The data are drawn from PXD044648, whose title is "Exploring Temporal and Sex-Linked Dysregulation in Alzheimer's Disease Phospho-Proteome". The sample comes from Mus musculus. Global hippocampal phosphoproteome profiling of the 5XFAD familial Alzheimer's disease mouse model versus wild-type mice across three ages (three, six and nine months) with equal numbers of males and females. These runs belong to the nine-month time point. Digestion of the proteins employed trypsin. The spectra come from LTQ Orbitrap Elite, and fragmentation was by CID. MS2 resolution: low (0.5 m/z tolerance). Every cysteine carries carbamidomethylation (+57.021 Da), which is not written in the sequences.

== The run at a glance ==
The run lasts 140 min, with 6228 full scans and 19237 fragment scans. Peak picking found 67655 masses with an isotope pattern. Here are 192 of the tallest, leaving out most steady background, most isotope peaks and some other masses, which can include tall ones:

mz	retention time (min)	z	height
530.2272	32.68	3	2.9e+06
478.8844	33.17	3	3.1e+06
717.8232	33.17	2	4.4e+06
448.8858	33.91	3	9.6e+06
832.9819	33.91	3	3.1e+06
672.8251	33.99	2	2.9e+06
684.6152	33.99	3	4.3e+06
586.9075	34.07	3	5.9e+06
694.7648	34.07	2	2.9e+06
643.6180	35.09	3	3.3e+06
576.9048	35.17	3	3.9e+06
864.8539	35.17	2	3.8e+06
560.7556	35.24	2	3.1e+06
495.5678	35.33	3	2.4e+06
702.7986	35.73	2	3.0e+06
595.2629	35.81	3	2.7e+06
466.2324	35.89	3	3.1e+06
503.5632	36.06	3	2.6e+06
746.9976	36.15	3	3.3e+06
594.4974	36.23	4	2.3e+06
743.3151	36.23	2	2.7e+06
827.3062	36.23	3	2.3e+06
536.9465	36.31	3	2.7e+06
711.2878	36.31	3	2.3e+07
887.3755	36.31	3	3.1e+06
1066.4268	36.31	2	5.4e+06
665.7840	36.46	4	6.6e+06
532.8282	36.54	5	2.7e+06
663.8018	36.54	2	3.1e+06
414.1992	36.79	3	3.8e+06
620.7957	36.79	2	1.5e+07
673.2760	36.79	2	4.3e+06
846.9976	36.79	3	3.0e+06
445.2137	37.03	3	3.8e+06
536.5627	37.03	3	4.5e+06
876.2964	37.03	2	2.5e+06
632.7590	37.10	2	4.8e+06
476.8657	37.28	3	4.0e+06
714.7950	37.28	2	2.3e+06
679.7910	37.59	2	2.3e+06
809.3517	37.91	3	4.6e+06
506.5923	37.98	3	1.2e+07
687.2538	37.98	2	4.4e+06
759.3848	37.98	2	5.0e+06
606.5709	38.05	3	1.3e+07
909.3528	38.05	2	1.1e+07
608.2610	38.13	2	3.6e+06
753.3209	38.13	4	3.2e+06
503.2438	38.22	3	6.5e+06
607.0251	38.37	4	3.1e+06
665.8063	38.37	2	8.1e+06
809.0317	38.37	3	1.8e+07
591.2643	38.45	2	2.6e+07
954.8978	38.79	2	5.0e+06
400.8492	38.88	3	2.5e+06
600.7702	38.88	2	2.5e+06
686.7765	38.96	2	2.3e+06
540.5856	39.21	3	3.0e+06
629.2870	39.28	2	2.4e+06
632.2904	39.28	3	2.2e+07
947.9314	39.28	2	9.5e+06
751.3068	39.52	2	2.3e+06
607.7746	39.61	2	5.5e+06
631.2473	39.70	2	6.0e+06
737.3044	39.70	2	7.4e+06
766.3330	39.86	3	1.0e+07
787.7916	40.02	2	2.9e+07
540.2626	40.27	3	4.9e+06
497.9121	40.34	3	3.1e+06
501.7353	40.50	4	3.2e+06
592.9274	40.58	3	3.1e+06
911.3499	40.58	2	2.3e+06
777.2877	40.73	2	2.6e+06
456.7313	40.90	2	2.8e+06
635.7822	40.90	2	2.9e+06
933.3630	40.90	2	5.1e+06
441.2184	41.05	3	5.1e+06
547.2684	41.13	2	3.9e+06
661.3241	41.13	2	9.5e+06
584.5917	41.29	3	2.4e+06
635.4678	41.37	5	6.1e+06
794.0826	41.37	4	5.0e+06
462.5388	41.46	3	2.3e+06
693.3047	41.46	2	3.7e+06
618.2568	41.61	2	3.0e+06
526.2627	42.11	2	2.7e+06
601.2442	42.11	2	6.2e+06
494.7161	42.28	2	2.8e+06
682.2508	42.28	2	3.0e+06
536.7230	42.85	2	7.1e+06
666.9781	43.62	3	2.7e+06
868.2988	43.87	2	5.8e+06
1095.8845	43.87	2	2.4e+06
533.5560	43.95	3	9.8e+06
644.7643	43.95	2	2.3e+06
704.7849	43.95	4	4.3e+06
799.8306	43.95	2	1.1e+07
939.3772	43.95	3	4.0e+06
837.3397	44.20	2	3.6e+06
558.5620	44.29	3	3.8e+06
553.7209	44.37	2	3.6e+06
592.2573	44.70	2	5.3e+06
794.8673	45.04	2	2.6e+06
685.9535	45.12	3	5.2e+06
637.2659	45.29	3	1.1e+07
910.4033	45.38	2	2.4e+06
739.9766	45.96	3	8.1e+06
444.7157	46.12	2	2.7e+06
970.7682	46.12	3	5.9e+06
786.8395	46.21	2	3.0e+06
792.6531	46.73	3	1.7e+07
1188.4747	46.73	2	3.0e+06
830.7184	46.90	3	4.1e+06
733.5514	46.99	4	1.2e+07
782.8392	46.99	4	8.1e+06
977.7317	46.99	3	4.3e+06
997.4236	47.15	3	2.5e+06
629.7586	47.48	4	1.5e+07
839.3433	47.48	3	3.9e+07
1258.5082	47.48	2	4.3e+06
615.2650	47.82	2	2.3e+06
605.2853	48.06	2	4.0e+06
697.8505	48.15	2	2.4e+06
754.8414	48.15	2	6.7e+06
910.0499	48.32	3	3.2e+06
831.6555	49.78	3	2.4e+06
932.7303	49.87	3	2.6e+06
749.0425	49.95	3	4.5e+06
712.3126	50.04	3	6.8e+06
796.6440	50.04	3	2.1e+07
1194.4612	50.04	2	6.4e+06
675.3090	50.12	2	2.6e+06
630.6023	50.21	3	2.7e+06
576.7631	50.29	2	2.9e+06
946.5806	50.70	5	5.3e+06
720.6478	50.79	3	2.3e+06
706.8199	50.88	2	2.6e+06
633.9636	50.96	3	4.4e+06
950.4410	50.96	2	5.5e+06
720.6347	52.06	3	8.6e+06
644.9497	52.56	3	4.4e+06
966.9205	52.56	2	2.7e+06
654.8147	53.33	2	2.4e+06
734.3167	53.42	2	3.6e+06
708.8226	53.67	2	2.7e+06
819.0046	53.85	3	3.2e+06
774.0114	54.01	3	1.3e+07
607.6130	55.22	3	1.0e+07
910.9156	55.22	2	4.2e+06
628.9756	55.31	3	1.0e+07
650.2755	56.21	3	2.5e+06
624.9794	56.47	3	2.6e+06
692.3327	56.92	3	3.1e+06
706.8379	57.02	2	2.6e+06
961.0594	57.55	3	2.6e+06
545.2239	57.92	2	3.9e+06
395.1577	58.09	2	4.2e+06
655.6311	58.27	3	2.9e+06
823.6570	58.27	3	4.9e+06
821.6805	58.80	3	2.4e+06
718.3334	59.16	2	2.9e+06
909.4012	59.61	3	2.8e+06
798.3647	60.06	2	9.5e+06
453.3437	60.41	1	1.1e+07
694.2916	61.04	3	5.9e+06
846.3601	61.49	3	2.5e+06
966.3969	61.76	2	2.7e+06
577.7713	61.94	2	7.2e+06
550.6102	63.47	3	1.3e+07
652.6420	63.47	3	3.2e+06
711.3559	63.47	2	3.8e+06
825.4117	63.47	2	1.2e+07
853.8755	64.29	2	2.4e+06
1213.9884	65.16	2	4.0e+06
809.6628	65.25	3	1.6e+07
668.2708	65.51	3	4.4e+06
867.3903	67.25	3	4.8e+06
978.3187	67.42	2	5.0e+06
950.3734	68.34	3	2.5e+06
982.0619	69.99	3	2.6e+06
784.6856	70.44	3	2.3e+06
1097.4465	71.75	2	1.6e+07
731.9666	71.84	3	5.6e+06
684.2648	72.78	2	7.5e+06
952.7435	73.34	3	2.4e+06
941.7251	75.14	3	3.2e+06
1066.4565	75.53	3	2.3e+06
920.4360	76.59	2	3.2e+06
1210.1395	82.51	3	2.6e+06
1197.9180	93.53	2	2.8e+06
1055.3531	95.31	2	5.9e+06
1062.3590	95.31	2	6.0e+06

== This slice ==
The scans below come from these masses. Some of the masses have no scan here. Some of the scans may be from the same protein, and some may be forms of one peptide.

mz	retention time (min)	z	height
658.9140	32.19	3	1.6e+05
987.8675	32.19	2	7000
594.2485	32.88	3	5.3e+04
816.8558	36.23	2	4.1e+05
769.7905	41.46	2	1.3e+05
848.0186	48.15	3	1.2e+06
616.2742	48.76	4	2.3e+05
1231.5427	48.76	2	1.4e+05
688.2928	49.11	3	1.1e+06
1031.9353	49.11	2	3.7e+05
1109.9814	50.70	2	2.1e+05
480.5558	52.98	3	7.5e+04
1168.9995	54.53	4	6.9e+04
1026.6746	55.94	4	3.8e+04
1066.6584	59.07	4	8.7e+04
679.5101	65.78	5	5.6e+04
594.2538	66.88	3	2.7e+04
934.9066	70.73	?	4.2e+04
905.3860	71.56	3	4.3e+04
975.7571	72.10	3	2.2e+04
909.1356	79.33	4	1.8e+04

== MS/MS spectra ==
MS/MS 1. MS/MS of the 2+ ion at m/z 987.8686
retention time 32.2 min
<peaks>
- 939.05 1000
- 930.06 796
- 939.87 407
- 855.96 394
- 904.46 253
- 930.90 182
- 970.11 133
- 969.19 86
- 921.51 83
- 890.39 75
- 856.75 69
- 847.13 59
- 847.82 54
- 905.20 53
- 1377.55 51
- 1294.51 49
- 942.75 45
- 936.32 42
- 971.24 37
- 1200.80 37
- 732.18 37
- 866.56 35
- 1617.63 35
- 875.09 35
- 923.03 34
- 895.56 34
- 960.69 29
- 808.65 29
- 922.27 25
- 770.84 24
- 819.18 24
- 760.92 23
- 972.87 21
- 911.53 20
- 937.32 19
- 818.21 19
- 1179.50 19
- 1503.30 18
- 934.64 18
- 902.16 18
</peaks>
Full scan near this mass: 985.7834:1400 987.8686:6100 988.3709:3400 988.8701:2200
What each peak is: 855.96 y14^2+; 904.46 y15^2+; 936.32 y7; 937.32 y7 isotope; 939.05 precursor-H3PO4^2+; 1294.51 y10
Matches:
  S[Phospho]PGDEDDKDCKEEENK | high, 90%
From: Hepatoma-derived growth factor-related protein 3 (Hdgfl3, Q9JMG7)

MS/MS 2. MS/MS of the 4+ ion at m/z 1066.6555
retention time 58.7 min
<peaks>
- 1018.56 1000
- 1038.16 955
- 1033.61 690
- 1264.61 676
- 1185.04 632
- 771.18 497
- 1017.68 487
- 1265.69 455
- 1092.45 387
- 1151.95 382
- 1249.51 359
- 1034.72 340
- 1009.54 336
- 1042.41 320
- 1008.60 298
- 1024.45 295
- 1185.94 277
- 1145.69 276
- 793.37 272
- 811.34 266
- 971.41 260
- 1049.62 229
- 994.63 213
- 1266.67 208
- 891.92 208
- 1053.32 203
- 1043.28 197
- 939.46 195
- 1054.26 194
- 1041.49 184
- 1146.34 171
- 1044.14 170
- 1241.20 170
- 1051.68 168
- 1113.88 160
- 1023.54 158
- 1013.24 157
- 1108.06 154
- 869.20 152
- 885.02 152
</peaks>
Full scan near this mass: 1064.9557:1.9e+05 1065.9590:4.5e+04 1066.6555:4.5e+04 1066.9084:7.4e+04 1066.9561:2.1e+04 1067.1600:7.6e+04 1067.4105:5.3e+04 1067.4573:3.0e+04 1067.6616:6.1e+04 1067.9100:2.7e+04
What each peak is: 793.37 b7-H2O; 811.34 b7; 891.92 y15^2+; 939.46 b8; 1042.41 precursor-H3PO4^4+; 1049.62 b20-H3PO4^2+ or b9-H2O; 1151.95 y31^3+; 1185.04 y22^2+; 1249.51 y23^2+; 1264.61 b11-H2O; 1265.69 b11-H2O isotope
Matches:
  FTGYQTIQQQSSS[Phospho]ETEGEGGNTADAS[Phospho]S[Phospho]EEEGDRVEDGK | very low, 10%
  FTGYQTIQQQSS[Phospho]SETEGEGGNTADAS[Phospho]S[Phospho]EEEGDRVEDGK | very low, 10%
  FTGYQTIQQQS[Phospho]SSETEGEGGNTADAS[Phospho]S[Phospho]EEEGDRVEDGK | very low, 10%
  another sequence or form | moderate, 70%
Localization is not certain.
From: Hepatoma-derived growth factor-related protein 3 (Hdgfl3, Q9JMG7), if the peptide is right

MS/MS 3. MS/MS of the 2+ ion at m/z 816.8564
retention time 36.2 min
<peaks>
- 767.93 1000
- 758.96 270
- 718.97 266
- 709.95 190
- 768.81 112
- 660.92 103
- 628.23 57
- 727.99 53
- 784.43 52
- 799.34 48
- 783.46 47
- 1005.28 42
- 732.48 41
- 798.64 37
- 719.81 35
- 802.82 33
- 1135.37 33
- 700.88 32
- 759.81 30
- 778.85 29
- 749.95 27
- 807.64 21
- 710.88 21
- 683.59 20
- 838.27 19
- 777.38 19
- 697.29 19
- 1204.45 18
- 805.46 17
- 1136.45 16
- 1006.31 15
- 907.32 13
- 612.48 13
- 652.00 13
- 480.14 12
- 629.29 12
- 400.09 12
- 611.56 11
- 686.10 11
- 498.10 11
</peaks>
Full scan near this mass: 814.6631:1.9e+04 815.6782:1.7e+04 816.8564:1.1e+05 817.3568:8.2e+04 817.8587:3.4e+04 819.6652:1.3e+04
What each peak is: 498.10 y4; 628.23 b6; 629.29 b6 isotope; 660.92 y12-H3PO4^2+; 697.29 b7-H3PO4; 709.95 y12^2+; 767.93 precursor-H3PO4^2+; 907.32 y8-H3PO4; 1005.28 y8; 1006.31 y8 isotope; 1204.45 b11-H3PO4
Matches:
  VDGKLDS[Phospho]PSRS[Phospho]PSK | moderate, 70%
  VDGKLDS[Phospho]PSRSPS[Phospho]K | very low, 10%
  VDGKLDS[Phospho]PS[Phospho]RSPSK | very low, 5%
  another sequence or form | very low, 15%
Localization is not certain.
From: Phospholipid transfer protein C2CD2L (C2cd2l, Q80X80)

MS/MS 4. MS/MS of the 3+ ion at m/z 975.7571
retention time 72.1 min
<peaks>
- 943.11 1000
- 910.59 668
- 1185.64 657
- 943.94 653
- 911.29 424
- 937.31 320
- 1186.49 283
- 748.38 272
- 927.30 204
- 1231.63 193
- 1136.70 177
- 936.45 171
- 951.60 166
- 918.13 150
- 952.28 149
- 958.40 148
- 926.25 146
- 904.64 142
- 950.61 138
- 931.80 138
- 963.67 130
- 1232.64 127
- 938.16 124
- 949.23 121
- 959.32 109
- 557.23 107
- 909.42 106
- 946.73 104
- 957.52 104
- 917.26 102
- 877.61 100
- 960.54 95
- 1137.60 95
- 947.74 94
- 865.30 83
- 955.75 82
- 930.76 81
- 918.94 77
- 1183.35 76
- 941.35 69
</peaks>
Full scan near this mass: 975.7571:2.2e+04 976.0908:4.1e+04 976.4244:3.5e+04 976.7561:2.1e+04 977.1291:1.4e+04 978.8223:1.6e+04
What each peak is: 748.38 b7-H2O or y14-H3PO4^2+; 909.42 y8; 927.30 y17^2+; 943.11 precursor-H3PO4^3+; 952.28 b18^2+
Matches:
  GS[Phospho]IILDSGHLSTASS[Phospho]SDDLKGEEGSFR | very low, 10%
  GS[Phospho]IILDSGHLSTAS[Phospho]SSDDLKGEEGSFR | very low, 10%
  GS[Phospho]IILDSGHLSTASSS[Phospho]DDLKGEEGSFR | very low, 5%
  GSIILDS[Phospho]GHLSTASS[Phospho]SDDLKGEEGSFR | very low, 5%
  another sequence or form | moderate, 70%
Localization is not certain.
From: Unconventional myosin-XVIIIa (Myo18a, Q9JMH9), if the peptide is right

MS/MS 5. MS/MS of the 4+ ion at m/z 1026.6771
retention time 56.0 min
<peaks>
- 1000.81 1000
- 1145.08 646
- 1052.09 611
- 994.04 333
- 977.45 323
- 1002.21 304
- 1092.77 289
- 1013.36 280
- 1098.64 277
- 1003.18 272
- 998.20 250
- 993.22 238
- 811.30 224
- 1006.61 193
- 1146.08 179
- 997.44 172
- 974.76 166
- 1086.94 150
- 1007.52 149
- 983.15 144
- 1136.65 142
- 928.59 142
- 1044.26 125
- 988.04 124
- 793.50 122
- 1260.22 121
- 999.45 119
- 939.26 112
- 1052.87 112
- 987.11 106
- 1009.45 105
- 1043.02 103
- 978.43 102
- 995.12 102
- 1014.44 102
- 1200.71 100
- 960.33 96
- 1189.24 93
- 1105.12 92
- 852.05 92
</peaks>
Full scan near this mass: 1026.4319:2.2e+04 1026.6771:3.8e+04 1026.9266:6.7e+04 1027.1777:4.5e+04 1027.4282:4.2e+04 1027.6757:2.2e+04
What each peak is: 811.30 b7; 1002.21 precursor-H3PO4^4+; 1052.09 y20^2+; 1145.08 y22^2+; 1260.22 y24^2+
Matches:
  FTGYQTIQQQSSSETEGEGGNTADASS[Phospho]EEEGDRVEDGK | very low, 20%
  FTGYQTIQQQSSSETEGEGGNTADAS[Phospho]SEEEGDRVEDGK | very low, 20%
  FTGYQTIQQQSSSETEGEGGNT[Phospho]ADASSEEEGDRVEDGK | very low, 5%
  another sequence or form | low, 55%
Localization is not certain.
From: Hepatoma-derived growth factor-related protein 3 (Hdgfl3, Q9JMG7), if the peptide is right

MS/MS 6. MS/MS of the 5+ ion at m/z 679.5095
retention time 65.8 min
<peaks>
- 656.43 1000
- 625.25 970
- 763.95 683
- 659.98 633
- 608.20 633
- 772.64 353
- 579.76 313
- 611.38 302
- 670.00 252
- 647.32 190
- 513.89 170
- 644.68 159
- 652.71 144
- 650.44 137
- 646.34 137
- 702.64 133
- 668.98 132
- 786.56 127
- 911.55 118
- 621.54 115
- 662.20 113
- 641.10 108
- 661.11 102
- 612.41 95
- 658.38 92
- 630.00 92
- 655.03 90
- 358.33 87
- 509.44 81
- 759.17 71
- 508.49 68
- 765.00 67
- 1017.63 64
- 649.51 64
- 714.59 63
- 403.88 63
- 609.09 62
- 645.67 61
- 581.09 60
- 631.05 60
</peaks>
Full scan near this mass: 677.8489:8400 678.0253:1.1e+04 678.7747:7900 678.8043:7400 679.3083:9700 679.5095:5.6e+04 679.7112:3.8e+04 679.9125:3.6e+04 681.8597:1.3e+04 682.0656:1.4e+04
What each peak is: 358.33 y6^2+; 513.89 y9^2+; 608.20 y16^3+; 611.38 y5-NH3; 612.41 y5-NH3 isotope; 644.68 b11^2+; 646.34 y17^3+; 659.98 precursor-H3PO4^5+; 702.64 y19^3+; 772.64 y21^3+; 911.55 y16^2+ or y8-H2O; 1017.63 y18^2+
Matches:
  SSS[Phospho]PTSHWKPLAPDPSDDEHDPVDSISRPR at M+1 | low, 40%
  S[Phospho]SSPTSHWKPLAPDPSDDEHDPVDSISRPR at M+1 | very low, 10%
  SS[Phospho]SPTSHWKPLAPDPSDDEHDPVDSISRPR at M+1 | very low, 10%
  SSSPTS[Phospho]HWKPLAPDPSDDEHDPVDSISRPR at M+1 | very low, 10%
  another sequence or form | very low, 30%
Localization is not certain.
From: Unconventional myosin-XVIIIa (Myo18a, Q9JMH9), if the peptide is right

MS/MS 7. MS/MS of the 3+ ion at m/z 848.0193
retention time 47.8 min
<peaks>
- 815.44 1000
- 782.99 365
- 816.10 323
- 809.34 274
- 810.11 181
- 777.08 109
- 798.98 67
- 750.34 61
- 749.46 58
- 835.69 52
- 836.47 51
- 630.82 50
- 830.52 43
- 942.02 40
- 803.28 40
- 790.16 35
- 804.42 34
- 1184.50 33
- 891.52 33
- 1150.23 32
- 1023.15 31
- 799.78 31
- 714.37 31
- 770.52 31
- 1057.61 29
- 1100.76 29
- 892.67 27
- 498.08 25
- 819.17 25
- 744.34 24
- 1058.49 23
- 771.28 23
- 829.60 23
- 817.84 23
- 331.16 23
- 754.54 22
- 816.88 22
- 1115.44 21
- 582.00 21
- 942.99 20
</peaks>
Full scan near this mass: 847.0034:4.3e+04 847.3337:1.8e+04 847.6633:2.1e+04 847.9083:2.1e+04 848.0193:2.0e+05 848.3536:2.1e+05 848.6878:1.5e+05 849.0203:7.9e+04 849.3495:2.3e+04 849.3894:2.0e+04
What each peak is: 331.16 y3; 498.08 y4; 630.82 y11^2+; 714.37 y12^2+; 744.34 b7-NH3; 777.08 y22-H3PO4^3+; 782.99 b15^2+; 798.98 y15-H3PO4^2+; 815.44 precursor-H3PO4^3+; 817.84 b16-H3PO4^2+; 891.52 y16^2+; 942.02 y17^2+; 1023.15 b19^2+; 1057.61 b20-H3PO4^2+; 1115.44 b11; 1184.50 b12-H3PO4
Matches:
  DKTESVTSGPLS[Phospho]PEGS[Phospho]PSKS[Phospho]PSK | moderate, 80%
  DKTESVTSGPLS[Phospho]PEGS[Phospho]PS[Phospho]KSPSK | very low, 5%
  DKTESVTSGPLS[Phospho]PEGSPS[Phospho]KS[Phospho]PSK | very low, 5%
Localization is not certain.
From: Beta-adducin (Add2, Q9QYB8)

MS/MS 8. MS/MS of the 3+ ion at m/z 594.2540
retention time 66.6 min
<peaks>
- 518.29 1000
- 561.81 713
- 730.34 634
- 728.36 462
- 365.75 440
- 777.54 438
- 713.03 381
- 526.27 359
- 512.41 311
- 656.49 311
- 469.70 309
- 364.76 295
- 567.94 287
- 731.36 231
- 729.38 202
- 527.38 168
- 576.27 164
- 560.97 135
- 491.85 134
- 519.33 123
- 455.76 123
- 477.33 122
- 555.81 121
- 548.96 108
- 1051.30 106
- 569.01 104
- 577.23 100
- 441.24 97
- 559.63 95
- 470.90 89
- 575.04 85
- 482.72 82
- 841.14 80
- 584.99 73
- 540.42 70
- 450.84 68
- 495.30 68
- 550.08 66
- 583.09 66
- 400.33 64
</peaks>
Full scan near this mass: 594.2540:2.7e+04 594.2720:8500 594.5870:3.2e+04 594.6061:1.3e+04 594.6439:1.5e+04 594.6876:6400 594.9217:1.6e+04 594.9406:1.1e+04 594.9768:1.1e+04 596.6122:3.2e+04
What each peak is: 365.75 y6^2+; 469.70 b8^2+; 477.33 b9-H3PO4^2+; 526.27 b9^2+; 561.81 precursor-H3PO4^3+; 567.94 y10^2+; 575.04 b10^2+; 730.34 y6; 731.36 y6 isotope; 841.14 b7; 1051.30 b9
Matches:
  SQS[Phospho]PS[Phospho]PPPLPEDLEK | low, 50%
  S[Phospho]QS[Phospho]PSPPPLPEDLEK | very low, 20%
  S[Phospho]QSPS[Phospho]PPPLPEDLEK | very low, 15%
Localization is not certain.
From: Apoptotic chromatin condensation inducer in the nucleus (Acin1, Q9JIX8)

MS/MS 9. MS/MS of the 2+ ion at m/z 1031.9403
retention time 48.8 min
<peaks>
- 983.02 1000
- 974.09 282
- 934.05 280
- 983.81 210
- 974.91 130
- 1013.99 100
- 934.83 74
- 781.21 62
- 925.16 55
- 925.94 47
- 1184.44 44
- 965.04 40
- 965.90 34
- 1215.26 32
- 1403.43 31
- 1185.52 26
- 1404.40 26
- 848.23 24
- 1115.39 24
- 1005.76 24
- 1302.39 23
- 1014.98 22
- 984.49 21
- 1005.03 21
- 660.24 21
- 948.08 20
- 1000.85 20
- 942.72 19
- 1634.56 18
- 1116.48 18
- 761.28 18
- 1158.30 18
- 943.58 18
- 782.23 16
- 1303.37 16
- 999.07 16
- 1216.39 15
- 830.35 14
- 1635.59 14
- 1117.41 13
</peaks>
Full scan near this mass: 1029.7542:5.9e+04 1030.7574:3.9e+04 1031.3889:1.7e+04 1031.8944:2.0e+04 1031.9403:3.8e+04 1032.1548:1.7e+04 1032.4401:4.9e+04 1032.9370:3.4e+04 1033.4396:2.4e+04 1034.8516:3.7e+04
What each peak is: 660.24 b6; 761.28 b7; 781.21 y7; 782.23 y7 isotope; 848.23 b8; 948.08 y8; 974.09 y18^2+; 983.02 precursor-H3PO4^2+; 984.49 b10-H2O; 1115.39 b11; 1116.48 b11 isotope; 1117.41 y11-H3PO4; 1184.44 b12-H3PO4; 1185.52 b12-H3PO4 isotope; 1215.26 y11; 1216.39 y11 isotope; 1302.39 y12; 1303.37 y12 isotope; 1403.43 y13; 1634.56 b16-H3PO4; 1635.59 b16-H3PO4 isotope
Matches:
  DKTESVTSGPLS[Phospho]PEGS[Phospho]PSK | high, 85%
  DKTESVTSGPLS[Phospho]PEGSPS[Phospho]K | very low, 10%
Localization is not certain.
From: Beta-adducin (Add2, Q9QYB8)

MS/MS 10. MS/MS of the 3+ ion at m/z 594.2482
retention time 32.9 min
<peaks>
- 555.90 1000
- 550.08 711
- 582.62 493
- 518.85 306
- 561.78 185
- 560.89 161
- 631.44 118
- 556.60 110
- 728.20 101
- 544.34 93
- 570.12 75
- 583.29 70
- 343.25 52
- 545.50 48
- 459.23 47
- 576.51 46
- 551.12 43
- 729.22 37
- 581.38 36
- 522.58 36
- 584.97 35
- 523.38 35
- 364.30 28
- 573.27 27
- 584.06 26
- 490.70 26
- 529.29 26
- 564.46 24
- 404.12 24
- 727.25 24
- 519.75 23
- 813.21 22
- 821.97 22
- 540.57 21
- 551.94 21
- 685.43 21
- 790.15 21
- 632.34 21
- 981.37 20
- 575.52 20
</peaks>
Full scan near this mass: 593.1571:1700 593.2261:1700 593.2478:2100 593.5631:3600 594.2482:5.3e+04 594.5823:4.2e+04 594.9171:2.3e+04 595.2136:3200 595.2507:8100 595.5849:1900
What each peak is: 459.23 y4; 518.85 y9^2+; 561.78 precursor-H3PO4^3+; 582.62 y10^2+; 631.44 y11^2+; 685.43 y6; 727.25 b6-H2O; 728.20 b6-NH3; 729.22 b6-NH3 isotope
Matches:
  QSHS[Phospho]PQPSS[Phospho]PEPSKK | low, 45%
  QS[Phospho]HSPQPSS[Phospho]PEPSKK | very low, 25%
  QSHS[Phospho]PQPS[Phospho]SPEPSKK | very low, 10%
  QS[Phospho]HSPQPS[Phospho]SPEPSKK | very low, 5%
Localization is not certain.
From: Junctophilin-1 (Jph1, Q9ET80)

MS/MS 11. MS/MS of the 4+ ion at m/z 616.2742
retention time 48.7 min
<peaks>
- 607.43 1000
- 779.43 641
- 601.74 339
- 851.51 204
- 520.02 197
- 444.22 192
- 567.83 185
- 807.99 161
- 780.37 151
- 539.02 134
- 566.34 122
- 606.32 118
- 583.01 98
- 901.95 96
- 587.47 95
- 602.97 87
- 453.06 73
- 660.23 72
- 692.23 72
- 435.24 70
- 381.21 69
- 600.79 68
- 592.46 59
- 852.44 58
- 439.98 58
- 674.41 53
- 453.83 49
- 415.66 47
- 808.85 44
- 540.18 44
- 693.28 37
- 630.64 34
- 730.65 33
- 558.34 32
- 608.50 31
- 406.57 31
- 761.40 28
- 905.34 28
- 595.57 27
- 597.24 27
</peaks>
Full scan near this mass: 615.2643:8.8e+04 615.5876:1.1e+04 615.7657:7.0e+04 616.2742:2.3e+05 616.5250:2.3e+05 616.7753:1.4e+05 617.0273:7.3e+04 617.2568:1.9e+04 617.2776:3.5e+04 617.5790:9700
What each peak is: 520.02 y14^3+; 539.02 y15^3+; 558.34 b11^2+; 601.74 b12^2+ or y17^3+; 660.23 b6; 761.40 b7; 779.43 y14^2+; 807.99 y15^2+; 851.51 y16^2+; 901.95 y17^2+; 905.34 b9
Matches:
  DKTESVTSGPLSPEGS[Phospho]PSKS[Phospho]PSK | low, 40%
  DKTESVTSGPLSPEGS[Phospho]PSKSPS[Phospho]K | very low, 10%
  DKTESVTSGPLSPEGS[Phospho]PS[Phospho]KSPSK | very low, 5%
  DKTESVTSGPLSPEGSPSKS[Phospho]PS[Phospho]K | very low, 5%
  another sequence or form | low, 40%
Localization is not certain.
From: Beta-adducin (Add2, Q9QYB8), if the peptide is right

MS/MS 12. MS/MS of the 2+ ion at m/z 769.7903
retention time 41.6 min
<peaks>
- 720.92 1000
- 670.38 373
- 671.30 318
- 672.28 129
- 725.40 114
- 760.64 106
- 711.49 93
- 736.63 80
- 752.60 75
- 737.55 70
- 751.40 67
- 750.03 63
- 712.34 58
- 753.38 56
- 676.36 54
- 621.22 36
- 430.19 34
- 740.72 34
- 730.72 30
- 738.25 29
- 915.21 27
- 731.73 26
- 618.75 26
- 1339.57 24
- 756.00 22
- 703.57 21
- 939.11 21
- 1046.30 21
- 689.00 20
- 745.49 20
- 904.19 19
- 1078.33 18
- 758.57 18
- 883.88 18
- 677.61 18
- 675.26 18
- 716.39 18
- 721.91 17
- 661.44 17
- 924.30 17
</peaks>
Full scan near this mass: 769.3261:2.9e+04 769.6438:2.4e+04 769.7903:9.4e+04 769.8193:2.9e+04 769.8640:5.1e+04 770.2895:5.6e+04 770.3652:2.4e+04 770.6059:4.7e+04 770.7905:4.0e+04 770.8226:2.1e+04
What each peak is: 430.19 y4-H2O; 618.75 b12-H3PO4^2+; 676.36 b13-H3PO4^2+; 720.92 precursor-H3PO4^2+; 725.40 b13^2+; 738.25 b7; 760.64 precursor-H2O^2+; 915.21 y9; 924.30 b9
Matches:
  LAEM[Oxidation]YGGGES[Phospho]DKDA | very high, 99%
From: Cadherin-10 (Cdh10, P70408)

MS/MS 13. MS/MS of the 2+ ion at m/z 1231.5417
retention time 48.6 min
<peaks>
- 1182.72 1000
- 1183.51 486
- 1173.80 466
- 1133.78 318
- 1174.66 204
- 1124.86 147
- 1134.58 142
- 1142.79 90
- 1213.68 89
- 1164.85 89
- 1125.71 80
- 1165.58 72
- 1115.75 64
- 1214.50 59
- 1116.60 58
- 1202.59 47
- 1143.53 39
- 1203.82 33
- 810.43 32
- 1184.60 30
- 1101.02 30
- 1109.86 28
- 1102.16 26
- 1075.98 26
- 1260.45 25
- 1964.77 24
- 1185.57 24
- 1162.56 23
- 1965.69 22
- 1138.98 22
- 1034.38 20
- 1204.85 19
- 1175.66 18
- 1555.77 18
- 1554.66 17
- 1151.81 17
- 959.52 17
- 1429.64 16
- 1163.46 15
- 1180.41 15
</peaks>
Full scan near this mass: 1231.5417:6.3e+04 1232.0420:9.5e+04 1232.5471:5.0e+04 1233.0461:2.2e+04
What each peak is: 810.43 y7; 1034.38 y9; 1101.02 y21-H2O^2+; 1115.75 b11; 1124.86 y22-H3PO4^2+; 1162.56 y11-H3PO4; 1164.85 y22-H2O^2+; 1173.80 y22^2+; 1182.72 precursor-H3PO4^2+; 1202.59 b12; 1260.45 y11; 1554.66 b16-H3PO4; 1555.77 b16-H3PO4 isotope; 1964.77 b19; 1965.69 b19 isotope
Matches:
  DKTESVTSGPLSPEGS[Phospho]PSKS[Phospho]PSK | low, 60%
  DKTESVTSGPLSPEGS[Phospho]PSKSPS[Phospho]K | very low, 15%
  DKTESVTSGPLSPEGS[Phospho]PS[Phospho]KSPSK | very low, 5%
  another sequence or form | very low, 20%
Localization is not certain.
From: Beta-adducin (Add2, Q9QYB8), if the peptide is right

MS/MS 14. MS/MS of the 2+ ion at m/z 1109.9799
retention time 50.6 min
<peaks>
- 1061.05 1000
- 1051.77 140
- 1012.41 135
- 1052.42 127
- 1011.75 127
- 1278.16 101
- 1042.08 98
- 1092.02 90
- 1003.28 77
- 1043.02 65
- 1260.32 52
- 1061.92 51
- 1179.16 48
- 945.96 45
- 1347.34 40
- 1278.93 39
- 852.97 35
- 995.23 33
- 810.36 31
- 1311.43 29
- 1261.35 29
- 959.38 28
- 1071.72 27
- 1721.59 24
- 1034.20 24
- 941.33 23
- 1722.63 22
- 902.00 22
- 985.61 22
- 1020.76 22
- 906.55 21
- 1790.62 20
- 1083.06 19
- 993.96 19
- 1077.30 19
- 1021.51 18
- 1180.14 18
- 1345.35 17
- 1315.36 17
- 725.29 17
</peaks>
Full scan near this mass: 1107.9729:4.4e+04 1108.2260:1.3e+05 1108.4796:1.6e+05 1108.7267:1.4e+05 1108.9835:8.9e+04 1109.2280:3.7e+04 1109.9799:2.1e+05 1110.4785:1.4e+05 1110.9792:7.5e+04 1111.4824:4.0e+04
What each peak is: 810.36 y7; 941.33 b10-H2O; 945.96 y19-H3PO4^2+; 959.38 b10; 1034.20 y9; 1061.05 precursor-H3PO4^2+; 1260.32 y11; 1261.35 y11 isotope; 1311.43 b14-H3PO4; 1347.34 y12; 1721.59 b17; 1722.63 b17 isotope; 1790.62 b18-H3PO4
Matches:
  TESVTSGPLSPEGS[Phospho]PSKS[Phospho]PSK | low, 45%
  TESVTSGPLS[Phospho]PEGSPSKS[Phospho]PSK | very low, 15%
  TESVTSGPLSPEGS[Phospho]PSKSPS[Phospho]K | very low, 10%
  TESVTSGPLSPEGS[Phospho]PS[Phospho]KSPSK | very low, 5%
  another sequence or form | very low, 25%
Localization is not certain.
From: Beta-adducin (Add2, Q9QYB8), if the peptide is right

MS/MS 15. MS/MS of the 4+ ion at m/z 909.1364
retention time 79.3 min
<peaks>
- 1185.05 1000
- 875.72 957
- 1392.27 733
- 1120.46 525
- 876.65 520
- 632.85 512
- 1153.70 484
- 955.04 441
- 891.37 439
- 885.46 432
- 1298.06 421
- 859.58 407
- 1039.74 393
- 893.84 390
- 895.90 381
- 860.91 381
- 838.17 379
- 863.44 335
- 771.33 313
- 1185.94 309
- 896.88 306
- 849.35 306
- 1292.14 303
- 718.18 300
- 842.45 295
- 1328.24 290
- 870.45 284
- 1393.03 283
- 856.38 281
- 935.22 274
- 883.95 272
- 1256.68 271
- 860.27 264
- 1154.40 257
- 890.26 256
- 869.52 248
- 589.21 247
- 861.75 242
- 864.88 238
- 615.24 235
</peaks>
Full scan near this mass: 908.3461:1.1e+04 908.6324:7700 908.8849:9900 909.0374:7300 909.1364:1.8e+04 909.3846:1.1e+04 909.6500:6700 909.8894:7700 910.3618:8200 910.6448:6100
What each peak is: 589.21 y5; 718.18 y6; 849.35 y7; 870.45 b18-H2O^2+; 1120.46 y10; 1256.68 b24^2+; 1292.14 b25^2+; 1392.27 b27^2+
Matches:
  KLGGLLPAGGENGPEAT[Phospho]DVS[Phospho]DEDEAAEMEDEAVR at M+2 | low, 55%
  KLGGLLPAGGEN[Deamidated]GPEAT[Phospho]DVS[Phospho]DEDEAAEMEDEAVR at M+1 | very low, 5%
  another sequence or form | low, 40%
Deamidation and a 13C precursor both add about 1 Da.
From: 1-phosphatidylinositol 4,5-bisphosphate phosphodiesterase delta-1 (Plcd1, Q8R3B1), if the peptide is right

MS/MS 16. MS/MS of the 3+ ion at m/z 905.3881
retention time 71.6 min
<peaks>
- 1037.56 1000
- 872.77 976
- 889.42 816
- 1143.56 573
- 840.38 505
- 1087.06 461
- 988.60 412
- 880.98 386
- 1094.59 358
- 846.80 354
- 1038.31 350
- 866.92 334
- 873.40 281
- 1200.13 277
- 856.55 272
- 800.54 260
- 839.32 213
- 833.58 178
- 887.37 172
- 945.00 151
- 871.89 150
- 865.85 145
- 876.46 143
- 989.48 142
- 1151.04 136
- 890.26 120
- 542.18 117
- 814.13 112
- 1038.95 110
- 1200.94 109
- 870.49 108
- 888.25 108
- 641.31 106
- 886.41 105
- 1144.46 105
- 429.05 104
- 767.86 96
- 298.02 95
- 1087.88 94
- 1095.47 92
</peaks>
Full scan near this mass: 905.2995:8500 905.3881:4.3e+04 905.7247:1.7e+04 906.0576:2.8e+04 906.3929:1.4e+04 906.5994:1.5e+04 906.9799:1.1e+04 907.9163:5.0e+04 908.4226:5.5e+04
What each peak is: 298.02 b3-H2O; 429.05 b4; 542.18 y4 or b5; 641.31 b6; 800.54 y20^3+; 833.58 y21^3+; 839.32 b8-H2O; 846.80 b15-H2O^2+; 871.89 y14-H2O^2+; 872.77 precursor-H3PO4^3+; 880.98 y14^2+; 945.00 y16-H3PO4^2+; 988.60 y17-H3PO4^2+; 1037.56 y17^2+; 1087.06 y18^2+ or b19^2+; 1094.59 y19-H3PO4^2+; 1143.56 y19^2+; 1151.04 y20-H3PO4^2+; 1200.13 y20^2+
Matches:
  DTVIIVSEPS[Phospho]EDEESHDLPSVT[Phospho]R | very low, 20%
  DTVIIVSEPS[Phospho]EDEESHDLPS[Phospho]VTR | very low, 15%
  DTVIIVS[Phospho]EPSEDEESHDLPSVT[Phospho]R | very low, 15%
  DTVIIVS[Phospho]EPSEDEESHDLPS[Phospho]VTR | very low, 15%
  another sequence or form | very low, 35%
Localization is not certain.
From: SWI/SNF-related matrix-associated actin-dependent regulator of chromatin subfamily A containing DEAD/H box 1 (Smarcad1, Q04692), if the peptide is right

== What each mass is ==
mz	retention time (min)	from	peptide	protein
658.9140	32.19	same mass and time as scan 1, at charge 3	S[Phospho]PGDEDDKDCKEEENK	Hdgfl3
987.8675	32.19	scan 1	S[Phospho]PGDEDDKDCKEEENK	Hdgfl3
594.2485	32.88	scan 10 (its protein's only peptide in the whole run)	QSHS[Phospho]PQPSS[Phospho]PEPSKK (site uncertain)	Jph1 (rests on one peptide)
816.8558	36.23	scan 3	VDGKLDS[Phospho]PSRS[Phospho]PSK (site uncertain)	C2cd2l
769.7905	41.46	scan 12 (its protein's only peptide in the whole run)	LAEM[Oxidation]YGGGES[Phospho]DKDA	Cdh10 (rests on one peptide)
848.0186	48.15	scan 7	DKTESVTSGPLS[Phospho]PEGS[Phospho]PSKS[Phospho]PSK (site uncertain)	Add2
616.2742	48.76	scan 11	DKTESVTSGPLSPEGS[Phospho]PSKS[Phospho]PSK (only a guess)	Add2, if the peptide is right
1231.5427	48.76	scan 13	DKTESVTSGPLSPEGS[Phospho]PSKS[Phospho]PSK (uncertain)	Add2, if the peptide is right
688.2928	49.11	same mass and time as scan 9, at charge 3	DKTESVTSGPLS[Phospho]PEGS[Phospho]PSK (site uncertain)	Add2
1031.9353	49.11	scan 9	DKTESVTSGPLS[Phospho]PEGS[Phospho]PSK (site uncertain)	Add2
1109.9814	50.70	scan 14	TESVTSGPLSPEGS[Phospho]PSKS[Phospho]PSK (only a guess)	Add2, if the peptide is right
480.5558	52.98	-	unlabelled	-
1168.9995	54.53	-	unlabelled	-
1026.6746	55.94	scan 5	FTGYQTIQQQSSSETEGEGGNTADASS[Phospho]EEEGDRVEDGK (only a guess)	Hdgfl3, if the peptide is right
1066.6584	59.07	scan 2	FTGYQTIQQQSSS[Phospho]ETEGEGGNTADAS[Phospho]S[Phospho]EEEGDRVEDGK (only a guess)	Hdgfl3, if the peptide is right
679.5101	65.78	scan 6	SSS[Phospho]PTSHWKPLAPDPSDDEHDPVDSISRPR at M+1 (only a guess)	Myo18a, if the peptide is right
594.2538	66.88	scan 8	SQS[Phospho]PS[Phospho]PPPLPEDLEK (site uncertain)	Acin1
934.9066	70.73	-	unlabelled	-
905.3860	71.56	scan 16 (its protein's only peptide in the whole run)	DTVIIVSEPS[Phospho]EDEESHDLPSVT[Phospho]R (only a guess)	Smarcad1, if the peptide is right (rests on one peptide)
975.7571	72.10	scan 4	GS[Phospho]IILDSGHLSTASS[Phospho]SDDLKGEEGSFR (only a guess)	Myo18a, if the peptide is right
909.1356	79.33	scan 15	KLGGLLPAGGENGPEAT[Phospho]DVS[Phospho]DEDEAAEMEDEAVR at M+2 (uncertain)	Plcd1, if the peptide is right

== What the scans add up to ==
- Scans 7 and 9: 2 peptides of Beta-adducin (Add2, Q9QYB8). These scans cover residues 681-703 of its 725 residues. Scans 11, 13 and 14 may belong here too.